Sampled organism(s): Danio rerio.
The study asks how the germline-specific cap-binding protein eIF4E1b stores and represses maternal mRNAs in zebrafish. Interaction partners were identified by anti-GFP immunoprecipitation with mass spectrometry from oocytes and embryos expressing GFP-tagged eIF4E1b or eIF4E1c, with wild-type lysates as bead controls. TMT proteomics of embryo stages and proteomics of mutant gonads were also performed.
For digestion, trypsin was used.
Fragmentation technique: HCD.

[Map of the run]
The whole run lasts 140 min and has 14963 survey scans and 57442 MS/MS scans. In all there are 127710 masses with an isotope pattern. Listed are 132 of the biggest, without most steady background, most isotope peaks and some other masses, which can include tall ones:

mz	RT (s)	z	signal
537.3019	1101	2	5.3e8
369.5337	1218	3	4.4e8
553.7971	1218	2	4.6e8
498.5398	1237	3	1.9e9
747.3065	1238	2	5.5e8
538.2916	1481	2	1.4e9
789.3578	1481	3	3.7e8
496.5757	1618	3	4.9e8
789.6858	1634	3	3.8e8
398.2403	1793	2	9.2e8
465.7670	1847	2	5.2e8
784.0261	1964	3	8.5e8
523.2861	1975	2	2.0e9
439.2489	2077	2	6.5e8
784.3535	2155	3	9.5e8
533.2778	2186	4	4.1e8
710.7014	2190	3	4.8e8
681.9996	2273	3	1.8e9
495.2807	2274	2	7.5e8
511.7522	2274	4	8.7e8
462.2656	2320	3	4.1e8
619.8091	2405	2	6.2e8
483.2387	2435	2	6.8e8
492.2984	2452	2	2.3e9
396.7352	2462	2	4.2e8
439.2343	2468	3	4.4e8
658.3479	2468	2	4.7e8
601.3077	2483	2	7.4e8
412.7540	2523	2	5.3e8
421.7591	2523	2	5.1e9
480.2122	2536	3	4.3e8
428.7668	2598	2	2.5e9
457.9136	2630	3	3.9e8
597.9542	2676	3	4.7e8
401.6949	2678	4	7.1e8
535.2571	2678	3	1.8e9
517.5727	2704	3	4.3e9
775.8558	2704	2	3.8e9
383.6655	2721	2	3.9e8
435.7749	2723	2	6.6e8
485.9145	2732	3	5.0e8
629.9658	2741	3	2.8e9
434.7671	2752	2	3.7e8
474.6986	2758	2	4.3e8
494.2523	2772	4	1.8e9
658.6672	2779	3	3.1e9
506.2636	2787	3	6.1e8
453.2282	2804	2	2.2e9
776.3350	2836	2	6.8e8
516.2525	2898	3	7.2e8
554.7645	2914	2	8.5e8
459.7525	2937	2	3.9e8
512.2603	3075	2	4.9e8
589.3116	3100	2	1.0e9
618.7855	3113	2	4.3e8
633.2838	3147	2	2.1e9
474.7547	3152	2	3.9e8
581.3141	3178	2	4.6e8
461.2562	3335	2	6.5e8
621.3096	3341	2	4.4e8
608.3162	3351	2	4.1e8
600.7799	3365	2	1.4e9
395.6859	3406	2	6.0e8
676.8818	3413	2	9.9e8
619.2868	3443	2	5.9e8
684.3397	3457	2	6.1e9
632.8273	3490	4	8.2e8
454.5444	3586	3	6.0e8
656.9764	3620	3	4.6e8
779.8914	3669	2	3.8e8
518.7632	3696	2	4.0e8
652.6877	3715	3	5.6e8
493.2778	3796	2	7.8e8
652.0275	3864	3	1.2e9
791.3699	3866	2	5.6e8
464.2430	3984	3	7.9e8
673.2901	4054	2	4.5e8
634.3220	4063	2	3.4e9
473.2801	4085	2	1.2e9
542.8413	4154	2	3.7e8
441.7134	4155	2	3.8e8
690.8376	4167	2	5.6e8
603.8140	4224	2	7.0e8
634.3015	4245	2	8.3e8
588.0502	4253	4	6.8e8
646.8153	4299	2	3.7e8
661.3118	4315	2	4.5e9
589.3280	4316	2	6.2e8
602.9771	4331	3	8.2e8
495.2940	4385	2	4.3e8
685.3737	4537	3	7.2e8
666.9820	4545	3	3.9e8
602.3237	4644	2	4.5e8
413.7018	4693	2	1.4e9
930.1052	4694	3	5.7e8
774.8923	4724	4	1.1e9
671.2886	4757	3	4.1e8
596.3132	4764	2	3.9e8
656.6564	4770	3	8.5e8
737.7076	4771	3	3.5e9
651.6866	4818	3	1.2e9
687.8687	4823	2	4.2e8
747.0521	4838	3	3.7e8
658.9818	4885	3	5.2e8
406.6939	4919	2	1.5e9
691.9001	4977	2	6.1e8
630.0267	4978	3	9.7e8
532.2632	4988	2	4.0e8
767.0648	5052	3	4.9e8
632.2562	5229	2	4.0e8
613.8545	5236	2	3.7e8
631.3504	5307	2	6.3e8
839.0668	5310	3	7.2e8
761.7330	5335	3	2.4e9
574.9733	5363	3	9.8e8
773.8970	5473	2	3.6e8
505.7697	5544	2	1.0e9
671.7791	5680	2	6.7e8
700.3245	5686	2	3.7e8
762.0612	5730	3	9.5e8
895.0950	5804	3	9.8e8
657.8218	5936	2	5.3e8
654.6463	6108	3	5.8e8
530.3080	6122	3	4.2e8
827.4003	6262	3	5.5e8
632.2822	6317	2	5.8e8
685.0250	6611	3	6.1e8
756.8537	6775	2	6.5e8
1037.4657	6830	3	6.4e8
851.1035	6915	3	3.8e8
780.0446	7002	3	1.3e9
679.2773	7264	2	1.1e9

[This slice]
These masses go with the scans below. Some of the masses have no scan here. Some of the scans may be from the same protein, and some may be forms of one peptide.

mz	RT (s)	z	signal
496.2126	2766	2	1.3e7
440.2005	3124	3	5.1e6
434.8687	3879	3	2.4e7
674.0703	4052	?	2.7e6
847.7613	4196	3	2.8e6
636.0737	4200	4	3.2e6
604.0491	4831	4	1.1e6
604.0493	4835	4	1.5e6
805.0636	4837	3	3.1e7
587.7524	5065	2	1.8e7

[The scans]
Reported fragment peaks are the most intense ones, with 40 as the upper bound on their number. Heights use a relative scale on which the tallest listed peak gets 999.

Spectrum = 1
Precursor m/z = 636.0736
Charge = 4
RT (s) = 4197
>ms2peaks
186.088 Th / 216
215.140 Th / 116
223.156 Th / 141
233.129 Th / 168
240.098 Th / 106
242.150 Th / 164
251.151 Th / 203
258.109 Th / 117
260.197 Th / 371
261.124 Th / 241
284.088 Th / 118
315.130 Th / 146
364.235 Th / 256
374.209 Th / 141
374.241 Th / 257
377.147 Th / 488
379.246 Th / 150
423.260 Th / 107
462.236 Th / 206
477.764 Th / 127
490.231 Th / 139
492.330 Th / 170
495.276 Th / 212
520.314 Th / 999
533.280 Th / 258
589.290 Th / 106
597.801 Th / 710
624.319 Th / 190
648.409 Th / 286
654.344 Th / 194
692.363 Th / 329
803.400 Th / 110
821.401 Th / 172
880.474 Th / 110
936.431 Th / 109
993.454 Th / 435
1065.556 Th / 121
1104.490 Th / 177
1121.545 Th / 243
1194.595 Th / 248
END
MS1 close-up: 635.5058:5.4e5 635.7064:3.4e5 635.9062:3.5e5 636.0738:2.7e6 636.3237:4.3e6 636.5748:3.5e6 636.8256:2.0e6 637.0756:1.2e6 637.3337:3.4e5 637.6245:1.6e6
Suggested sequence: KHIIMEQGQEILQGDEGDPYLK
Reliability: 99%
Annotation: int(QG) = 186.088; int(HI-CO) = 223.156; int(PY-CO) = 233.129; int(EQ-H2O) = 240.098; int(LQ) = 242.150; int(HI) = 251.151; int(EQ) = 258.109; y2 = 260.197; int(PY) = 261.124; int(EQG) = 315.130; int(HII) = 364.235; int(PYL) = 374.209; b3 = 379.246; y3 = 423.260; b4 = 492.330; int(HIIM) = 495.276; y4 = 520.314; b9++ = 533.280; b10-NH3++ = 589.290; b10++ = 597.801; b11++ = 654.344; y6 = 692.363; y7-H2O = 803.400; y7 = 821.401; b7 = 880.474; y8 = 936.431; y9 = 993.454; b9 = 1065.556; y10-NH3 = 1104.490; b10 = 1194.595

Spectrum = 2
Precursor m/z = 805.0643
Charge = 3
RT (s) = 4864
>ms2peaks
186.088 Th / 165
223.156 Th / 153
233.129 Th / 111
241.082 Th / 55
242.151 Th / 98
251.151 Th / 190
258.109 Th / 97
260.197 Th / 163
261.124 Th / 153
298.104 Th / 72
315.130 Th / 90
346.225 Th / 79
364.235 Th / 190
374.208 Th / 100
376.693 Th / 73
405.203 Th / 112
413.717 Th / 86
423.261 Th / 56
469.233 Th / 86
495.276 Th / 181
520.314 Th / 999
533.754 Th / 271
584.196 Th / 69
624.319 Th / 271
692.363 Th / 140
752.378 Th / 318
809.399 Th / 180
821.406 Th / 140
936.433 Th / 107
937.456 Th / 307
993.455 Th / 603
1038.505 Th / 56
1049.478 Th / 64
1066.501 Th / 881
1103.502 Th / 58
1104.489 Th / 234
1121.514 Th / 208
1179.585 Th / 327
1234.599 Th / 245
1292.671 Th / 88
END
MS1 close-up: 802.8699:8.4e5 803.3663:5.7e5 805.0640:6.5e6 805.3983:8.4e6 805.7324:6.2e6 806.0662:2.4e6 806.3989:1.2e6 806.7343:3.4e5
Relative to scan 1, the neutral mass is about 128.09 Da lighter. The peaks in common include that scan's y2, y3, y4, y6, y7, y8 and y9. Moved by the same mass, divided by the ion's charge: scan 1's b3 to 251.151 (b2 here), b4 to 364.235 (b3 here), b7 to 752.378 (b6 here), b9 to 937.456 (b8 here), b9++ to 469.233 (b8++ here).
Suggested sequence: HIIMEQGQEILQGDEGDPYLK
Reliability: 99%
Annotation: int(QG) = 186.088; a2 = 223.156; int(PY-CO) = 233.129; int(LQ) = 242.151; b2 = 251.151; int(EQ) = 258.109; y2 = 260.197; int(PY) = 261.124; int(EQG) = 315.130; b3-H2O = 346.225; b3 = 364.235; int(PYL) = 374.208; b6++ = 376.693; b7++ = 405.203; y3 = 423.261; b8++ = 469.233; b4 = 495.276; y4 = 520.314; b9++ = 533.754; b5 = 624.319; y6 = 692.363; b6 = 752.378; b7 = 809.399; y7 = 821.406; y8 = 936.433; b8 = 937.456; y9 = 993.455; a9 = 1038.505; b9-NH3 = 1049.478; b9 = 1066.501; y10-H2O = 1103.502; y10-NH3 = 1104.489; y10 = 1121.514; b10 = 1179.585; y11 = 1234.599; b11 = 1292.671

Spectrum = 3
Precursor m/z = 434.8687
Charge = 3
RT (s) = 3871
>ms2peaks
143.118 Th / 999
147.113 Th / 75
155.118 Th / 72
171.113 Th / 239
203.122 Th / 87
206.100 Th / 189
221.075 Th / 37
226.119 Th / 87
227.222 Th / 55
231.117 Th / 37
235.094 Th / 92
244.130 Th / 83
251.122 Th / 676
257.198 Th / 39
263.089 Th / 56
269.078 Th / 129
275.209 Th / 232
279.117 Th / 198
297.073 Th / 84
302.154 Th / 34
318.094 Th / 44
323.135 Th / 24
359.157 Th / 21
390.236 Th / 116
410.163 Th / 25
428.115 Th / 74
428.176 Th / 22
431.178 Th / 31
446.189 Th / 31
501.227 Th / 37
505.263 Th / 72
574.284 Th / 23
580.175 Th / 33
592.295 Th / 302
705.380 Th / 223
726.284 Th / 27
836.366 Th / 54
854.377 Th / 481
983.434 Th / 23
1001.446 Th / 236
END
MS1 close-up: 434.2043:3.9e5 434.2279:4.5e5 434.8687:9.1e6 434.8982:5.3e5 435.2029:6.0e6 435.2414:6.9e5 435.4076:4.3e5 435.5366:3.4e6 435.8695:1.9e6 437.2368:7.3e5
Suggested sequence: AVMFC[+45.9877]LSDDKK
Reliability: 90%
Annotation: a2 = 143.118; y1 = 147.113; b2 = 171.113; int(VM-CO) = 203.122; int(VM) = 231.117; int(C[+45.9877]L-CO) = 235.094; y4-H2O++ = 244.130; int(MF-CO) = 251.122; y2-H2O = 257.198; int(C[+45.9877]L) = 263.089; int(FC[+45.9877]-CO) = 269.078; y2 = 275.209; int(MF) = 279.117; int(FC[+45.9877]) = 297.073; b3 = 302.154; int(SDD) = 318.094; int(DDK) = 359.157; y3 = 390.236; int(MFC[+45.9877]) = 428.115; int(LSDD) = 431.178; int(SDDK) = 446.189; y8++ = 501.227; y4 = 505.263; y5-H2O = 574.284; y5 = 592.295; y6 = 705.380; y7-H2O = 836.366; y7 = 854.377; y8-H2O = 983.434; y8 = 1001.446

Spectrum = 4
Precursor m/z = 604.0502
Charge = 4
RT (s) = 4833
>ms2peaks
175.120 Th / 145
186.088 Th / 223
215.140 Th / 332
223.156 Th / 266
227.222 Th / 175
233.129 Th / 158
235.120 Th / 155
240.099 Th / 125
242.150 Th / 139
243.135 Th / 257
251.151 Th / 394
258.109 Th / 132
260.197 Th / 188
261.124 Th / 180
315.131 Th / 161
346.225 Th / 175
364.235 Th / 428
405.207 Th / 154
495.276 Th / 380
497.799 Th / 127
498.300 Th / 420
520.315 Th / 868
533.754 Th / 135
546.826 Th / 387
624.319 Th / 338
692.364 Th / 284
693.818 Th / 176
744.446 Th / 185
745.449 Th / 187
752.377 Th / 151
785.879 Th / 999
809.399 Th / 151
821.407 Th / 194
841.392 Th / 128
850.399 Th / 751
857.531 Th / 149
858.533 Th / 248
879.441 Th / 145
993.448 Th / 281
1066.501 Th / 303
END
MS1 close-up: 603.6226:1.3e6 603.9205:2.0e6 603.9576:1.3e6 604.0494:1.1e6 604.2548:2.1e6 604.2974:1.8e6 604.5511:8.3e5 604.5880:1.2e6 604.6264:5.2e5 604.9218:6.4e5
Same neutral mass as scan 2, in a different charge state. Shared peaks include that scan's b7++, b9, b9++, y2, y4, y6, y7 and y9.
Suggested sequence: HIIMEQGQEILQGDEGDPYLK
Reliability: 99%
Annotation: int(QG) = 186.088; int(EI-CO) = 215.140; a2 = 223.156; int(PY-CO) = 233.129; int(EQ-H2O) = 240.099; int(LQ) = 242.150; int(EI) = 243.135; b2 = 251.151; int(EQ) = 258.109; y2 = 260.197; int(PY) = 261.124; int(EQG) = 315.131; b3-H2O = 346.225; b3 = 364.235; b7++ = 405.207; b4 = 495.276; y4 = 520.315; b9++ = 533.754; b5 = 624.319; y6 = 692.364; b6 = 752.377; b7 = 809.399; y7 = 821.407; y9 = 993.448; b9 = 1066.501

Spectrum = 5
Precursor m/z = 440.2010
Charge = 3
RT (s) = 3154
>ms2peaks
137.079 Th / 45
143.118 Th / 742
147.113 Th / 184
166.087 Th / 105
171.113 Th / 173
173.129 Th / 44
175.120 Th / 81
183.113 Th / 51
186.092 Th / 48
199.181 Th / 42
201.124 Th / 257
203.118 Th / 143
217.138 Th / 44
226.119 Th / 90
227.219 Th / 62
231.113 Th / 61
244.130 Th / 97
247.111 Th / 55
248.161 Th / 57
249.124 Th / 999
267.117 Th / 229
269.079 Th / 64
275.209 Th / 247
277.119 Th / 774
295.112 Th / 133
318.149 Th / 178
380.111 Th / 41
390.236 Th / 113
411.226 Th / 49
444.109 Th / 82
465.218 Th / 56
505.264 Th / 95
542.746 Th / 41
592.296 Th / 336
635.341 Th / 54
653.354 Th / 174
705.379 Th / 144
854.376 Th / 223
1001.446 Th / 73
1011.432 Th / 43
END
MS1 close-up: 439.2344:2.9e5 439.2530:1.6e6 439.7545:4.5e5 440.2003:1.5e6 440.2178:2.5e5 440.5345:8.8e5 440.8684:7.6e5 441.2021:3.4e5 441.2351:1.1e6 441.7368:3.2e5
Relative to scan 3, the neutral mass is about 16.00 Da heavier. The peaks in common include that scan's y1, y2, y3, y4, y5, y6, y7 and y8. Moved by the same mass: scan 3's b3 to 318.149.
Suggested sequence: AVM[+15.9949]FC[+45.9877]LSDDKK
Reliability: 90%
Annotation: a2 = 143.118; y1 = 147.113; b2 = 171.113; int(LS-CO) = 173.129; int(LS-H2O) = 183.113; int(LS) = 201.124; y4-H2O++ = 244.130; int(VM[+15.9949]) = 247.111; int(M[+15.9949]F-CO) = 267.117; y2 = 275.209; int(M[+15.9949]F) = 295.112; b3 = 318.149; y3 = 390.236; int(M[+15.9949]FC[+45.9877]) = 444.109; b4 = 465.218; y4 = 505.264; y5 = 592.296; y6 = 705.379; y7 = 854.376; y8 = 1001.446

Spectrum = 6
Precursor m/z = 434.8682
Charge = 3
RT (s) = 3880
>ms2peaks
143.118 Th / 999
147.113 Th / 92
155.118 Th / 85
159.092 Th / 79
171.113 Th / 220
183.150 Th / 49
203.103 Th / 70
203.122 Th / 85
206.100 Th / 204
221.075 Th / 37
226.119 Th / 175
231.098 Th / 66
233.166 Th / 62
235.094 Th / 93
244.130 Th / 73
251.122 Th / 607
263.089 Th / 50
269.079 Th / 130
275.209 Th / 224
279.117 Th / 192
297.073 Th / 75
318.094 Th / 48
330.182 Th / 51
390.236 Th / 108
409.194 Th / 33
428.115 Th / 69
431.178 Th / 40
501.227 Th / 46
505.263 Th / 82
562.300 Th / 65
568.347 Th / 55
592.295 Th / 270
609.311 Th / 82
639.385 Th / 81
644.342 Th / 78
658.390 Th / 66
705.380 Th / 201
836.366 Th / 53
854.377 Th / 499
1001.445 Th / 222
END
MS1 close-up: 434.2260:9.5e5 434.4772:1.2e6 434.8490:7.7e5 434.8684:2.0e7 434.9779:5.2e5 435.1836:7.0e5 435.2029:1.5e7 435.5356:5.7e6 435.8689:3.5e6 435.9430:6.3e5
The same precursor as scan 3 and at about the same time. Recurring here: scan 3's y2, y3, y4, y5, y6, y7, y8 and y8++.
Suggested sequence: AVMFC[+45.9877]LSDDKK
Reliability: 90%
Annotation: a2 = 143.118; y1 = 147.113; b2 = 171.113; int(C[+45.9877]L-CO) = 235.094; y4-H2O++ = 244.130; int(MF-CO) = 251.122; int(C[+45.9877]L) = 263.089; int(FC[+45.9877]-CO) = 269.079; y2 = 275.209; int(MF) = 279.117; int(FC[+45.9877]) = 297.073; int(SDD) = 318.094; y3 = 390.236; int(MFC[+45.9877]) = 428.115; int(LSDD) = 431.178; y8++ = 501.227; y4 = 505.263; y5 = 592.295; y6 = 705.380; y7-H2O = 836.366; y7 = 854.377; y8 = 1001.445

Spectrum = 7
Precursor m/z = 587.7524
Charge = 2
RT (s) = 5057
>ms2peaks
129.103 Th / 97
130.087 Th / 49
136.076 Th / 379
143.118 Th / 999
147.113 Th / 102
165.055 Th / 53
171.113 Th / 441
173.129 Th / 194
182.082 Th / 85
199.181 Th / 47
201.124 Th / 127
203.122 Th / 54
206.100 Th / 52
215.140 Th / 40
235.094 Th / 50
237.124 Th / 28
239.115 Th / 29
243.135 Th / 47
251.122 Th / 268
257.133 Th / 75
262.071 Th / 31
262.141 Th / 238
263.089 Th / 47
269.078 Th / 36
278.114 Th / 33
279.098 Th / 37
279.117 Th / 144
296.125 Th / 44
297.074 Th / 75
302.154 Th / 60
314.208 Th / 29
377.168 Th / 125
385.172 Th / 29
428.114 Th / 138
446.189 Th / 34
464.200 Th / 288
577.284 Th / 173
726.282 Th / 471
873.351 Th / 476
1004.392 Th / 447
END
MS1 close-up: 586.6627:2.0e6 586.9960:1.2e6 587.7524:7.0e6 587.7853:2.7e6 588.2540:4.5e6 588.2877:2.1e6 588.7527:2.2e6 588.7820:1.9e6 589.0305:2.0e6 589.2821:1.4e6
Relative to scan 6, the neutral mass is about 128.09 Da lighter. Shared peaks include that scan's b2 and y1. Moved by the same mass: scan 6's y3 to 262.141 (y2 here), y4 to 377.168 (y3 here), y5 to 464.200 (y4 here), y6 to 577.284 (y5 here), y7 to 726.282 (y6 here).
Suggested sequence: AVMFC[+45.9877]LSDDK
Reliability: 90%
Annotation: y1-H2O = 129.103; y1-NH3 = 130.087; a2 = 143.118; y1 = 147.113; b2 = 171.113; int(LS-CO) = 173.129; int(LS) = 201.124; int(C[+45.9877]L-CO) = 235.094; int(MF-CO) = 251.122; y2 = 262.141; int(C[+45.9877]L) = 263.089; int(FC[+45.9877]-CO) = 269.078; int(MF) = 279.117; int(FC[+45.9877]) = 297.074; b3 = 302.154; y3 = 377.168; int(MFC[+45.9877]) = 428.114; y4-H2O = 446.189; y4 = 464.200; y5 = 577.284; y6 = 726.282; y7 = 873.351; y8 = 1004.392

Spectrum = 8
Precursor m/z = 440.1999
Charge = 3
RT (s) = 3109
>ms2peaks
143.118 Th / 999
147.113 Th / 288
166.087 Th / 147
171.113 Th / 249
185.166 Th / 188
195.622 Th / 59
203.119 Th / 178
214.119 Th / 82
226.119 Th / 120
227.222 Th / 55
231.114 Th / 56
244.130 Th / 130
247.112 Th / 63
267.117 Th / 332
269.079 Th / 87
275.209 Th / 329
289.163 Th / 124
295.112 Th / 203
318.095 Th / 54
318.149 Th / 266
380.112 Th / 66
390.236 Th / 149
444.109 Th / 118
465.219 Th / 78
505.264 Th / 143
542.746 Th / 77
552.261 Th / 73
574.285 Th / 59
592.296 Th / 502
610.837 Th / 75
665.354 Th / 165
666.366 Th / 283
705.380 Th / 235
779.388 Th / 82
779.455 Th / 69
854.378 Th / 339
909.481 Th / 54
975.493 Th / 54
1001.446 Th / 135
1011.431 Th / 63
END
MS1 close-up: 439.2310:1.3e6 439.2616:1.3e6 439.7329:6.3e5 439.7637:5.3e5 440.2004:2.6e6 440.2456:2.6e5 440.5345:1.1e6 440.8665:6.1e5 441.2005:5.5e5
Same precursor as scan 5. Recurring here: that scan's y1, y2, y3, y4, y5, y6, y7 and y8.
Suggested sequence: AVM[+15.9949]FC[+45.9877]LSDDKK
Reliability: 90%
Annotation: a2 = 143.118; y1 = 147.113; b2 = 171.113; y3++ = 195.622; y4-H2O++ = 244.130; int(VM[+15.9949]) = 247.112; int(M[+15.9949]F-CO) = 267.117; y2 = 275.209; int(M[+15.9949]F) = 295.112; int(SDD) = 318.095; b3 = 318.149; y3 = 390.236; int(M[+15.9949]FC[+45.9877]) = 444.109; b4 = 465.219; y4 = 505.264; y5-H2O = 574.285; y5 = 592.296; y6 = 705.380; y7 = 854.378; y8 = 1001.446

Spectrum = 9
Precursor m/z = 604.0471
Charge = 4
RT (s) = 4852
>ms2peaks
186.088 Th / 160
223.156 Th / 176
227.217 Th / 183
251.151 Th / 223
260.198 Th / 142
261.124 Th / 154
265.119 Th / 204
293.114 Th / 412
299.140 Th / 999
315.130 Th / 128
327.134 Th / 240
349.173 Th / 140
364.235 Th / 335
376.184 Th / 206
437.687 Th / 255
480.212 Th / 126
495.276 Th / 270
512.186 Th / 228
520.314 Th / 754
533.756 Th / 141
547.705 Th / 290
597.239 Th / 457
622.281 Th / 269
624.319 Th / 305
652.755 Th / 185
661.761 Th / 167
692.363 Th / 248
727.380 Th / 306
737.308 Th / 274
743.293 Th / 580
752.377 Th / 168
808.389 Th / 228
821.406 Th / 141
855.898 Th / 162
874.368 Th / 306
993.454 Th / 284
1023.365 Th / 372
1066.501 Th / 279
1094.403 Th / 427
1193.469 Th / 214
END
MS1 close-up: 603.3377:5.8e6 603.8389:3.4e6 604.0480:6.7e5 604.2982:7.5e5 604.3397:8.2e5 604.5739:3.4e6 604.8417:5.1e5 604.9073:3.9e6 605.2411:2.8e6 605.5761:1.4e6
Same neutral mass as scan 2, at another charge and at about the same time. Recurring here: scan 2's b6, b9, b9++, y2, y4, y6, y7 and y9.
Suggested sequence: HIIMEQGQEILQGDEGDPYLK
Reliability: 99%
Annotation: a2 = 223.156; b2 = 251.151; y2 = 260.198; int(EQG) = 315.130; b3 = 364.235; b4 = 495.276; y4 = 520.314; b9++ = 533.756; b5 = 624.319; y6 = 692.363; b6 = 752.377; y7 = 821.406; y9 = 993.454; b9 = 1066.501

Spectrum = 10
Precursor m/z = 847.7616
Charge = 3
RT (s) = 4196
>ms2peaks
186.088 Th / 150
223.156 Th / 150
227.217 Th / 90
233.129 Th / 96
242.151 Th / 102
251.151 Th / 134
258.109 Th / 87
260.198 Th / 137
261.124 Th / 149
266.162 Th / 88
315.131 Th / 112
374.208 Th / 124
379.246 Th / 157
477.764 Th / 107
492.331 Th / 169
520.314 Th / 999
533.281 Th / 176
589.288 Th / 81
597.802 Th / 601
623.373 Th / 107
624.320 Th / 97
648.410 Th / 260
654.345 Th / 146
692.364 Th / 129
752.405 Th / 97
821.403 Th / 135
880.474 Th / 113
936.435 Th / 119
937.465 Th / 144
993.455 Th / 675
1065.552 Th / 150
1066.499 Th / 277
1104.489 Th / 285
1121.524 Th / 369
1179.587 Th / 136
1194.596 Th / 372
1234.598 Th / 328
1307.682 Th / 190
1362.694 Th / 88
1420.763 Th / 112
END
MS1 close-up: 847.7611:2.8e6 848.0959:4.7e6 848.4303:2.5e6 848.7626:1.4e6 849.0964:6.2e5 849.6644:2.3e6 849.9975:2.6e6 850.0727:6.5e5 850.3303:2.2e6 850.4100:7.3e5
Same neutral mass as scan 1, at another charge and at about the same time. Recurring here: scan 1's b10++, b11++, y2, y4, y6, y7, y8 and y9.
Suggested sequence: KHIIMEQGQEILQGDEGDPYLK
Reliability: 99%
Annotation: int(QG) = 186.088; int(HI-CO) = 223.156; int(PY-CO) = 233.129; int(LQ) = 242.151; int(HI) = 251.151; int(EQ) = 258.109; y2 = 260.198; int(PY) = 261.124; b2 = 266.162; int(EQG) = 315.131; int(PYL) = 374.208; b3 = 379.246; b4 = 492.331; y4 = 520.314; b9++ = 533.281; b10-NH3++ = 589.288; b10++ = 597.802; b5 = 623.373; b11++ = 654.345; y6 = 692.364; y7 = 821.403; b7 = 880.474; y8 = 936.435; y9 = 993.455; b9 = 1065.552; y10-NH3 = 1104.489; y10 = 1121.524; b10 = 1194.596; y11 = 1234.598; b11 = 1307.682; b12 = 1420.763

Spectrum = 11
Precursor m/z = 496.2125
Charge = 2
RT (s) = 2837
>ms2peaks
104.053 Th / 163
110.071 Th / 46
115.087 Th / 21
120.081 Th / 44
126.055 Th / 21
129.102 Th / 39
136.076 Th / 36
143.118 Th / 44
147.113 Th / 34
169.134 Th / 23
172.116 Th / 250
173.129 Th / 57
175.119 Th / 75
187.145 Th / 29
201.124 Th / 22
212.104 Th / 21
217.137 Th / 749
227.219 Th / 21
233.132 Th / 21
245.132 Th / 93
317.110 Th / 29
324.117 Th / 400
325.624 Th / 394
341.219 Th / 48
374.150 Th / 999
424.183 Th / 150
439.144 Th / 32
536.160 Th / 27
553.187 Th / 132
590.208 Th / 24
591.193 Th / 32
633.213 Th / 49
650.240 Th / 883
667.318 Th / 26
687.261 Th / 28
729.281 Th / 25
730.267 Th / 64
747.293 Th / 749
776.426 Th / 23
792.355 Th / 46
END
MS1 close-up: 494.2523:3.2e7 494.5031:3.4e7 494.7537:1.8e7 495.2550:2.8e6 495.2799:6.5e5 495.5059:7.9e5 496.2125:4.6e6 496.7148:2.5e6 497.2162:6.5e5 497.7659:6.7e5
Suggested sequence: MLPPNDC[+45.9877]R
Reliability: 90%
Annotation: M immonium = 104.053; y1 = 175.119; int(PN) = 212.104; a2 = 217.137; b2 = 245.132; y5-NH3++ = 317.110; y2 = 324.117; y5++ = 325.624; y6++ = 374.150; int(PPND) = 424.183; y3 = 439.144; y4-NH3 = 536.160; y4 = 553.187; y5-NH3 = 633.213; y5 = 650.240; y6-H2O = 729.281; y6-NH3 = 730.267; y6 = 747.293

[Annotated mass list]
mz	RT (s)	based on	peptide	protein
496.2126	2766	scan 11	MLPPNDC[+45.9877]R	cfl1
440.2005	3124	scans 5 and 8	AVM[+15.9949]FC[+45.9877]LSDDKK	cfl1
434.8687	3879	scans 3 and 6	AVMFC[+45.9877]LSDDKK	cfl1
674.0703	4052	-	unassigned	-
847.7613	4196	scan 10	KHIIMEQGQEILQGDEGDPYLK	cfl1
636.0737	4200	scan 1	KHIIMEQGQEILQGDEGDPYLK	cfl1
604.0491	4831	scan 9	HIIMEQGQEILQGDEGDPYLK	cfl1
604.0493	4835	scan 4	HIIMEQGQEILQGDEGDPYLK	cfl1
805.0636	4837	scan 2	HIIMEQGQEILQGDEGDPYLK	cfl1
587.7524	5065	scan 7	AVMFC[+45.9877]LSDDK	cfl1

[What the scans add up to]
- Scans 1, 2, 3, 4, 5, 6, 7, 8, 9, 10 and 11: 5 peptides of Cofilin-1 (cfl1, Q6TH32). These scans cover residues 36-67 and 71-78 of its 165 residues.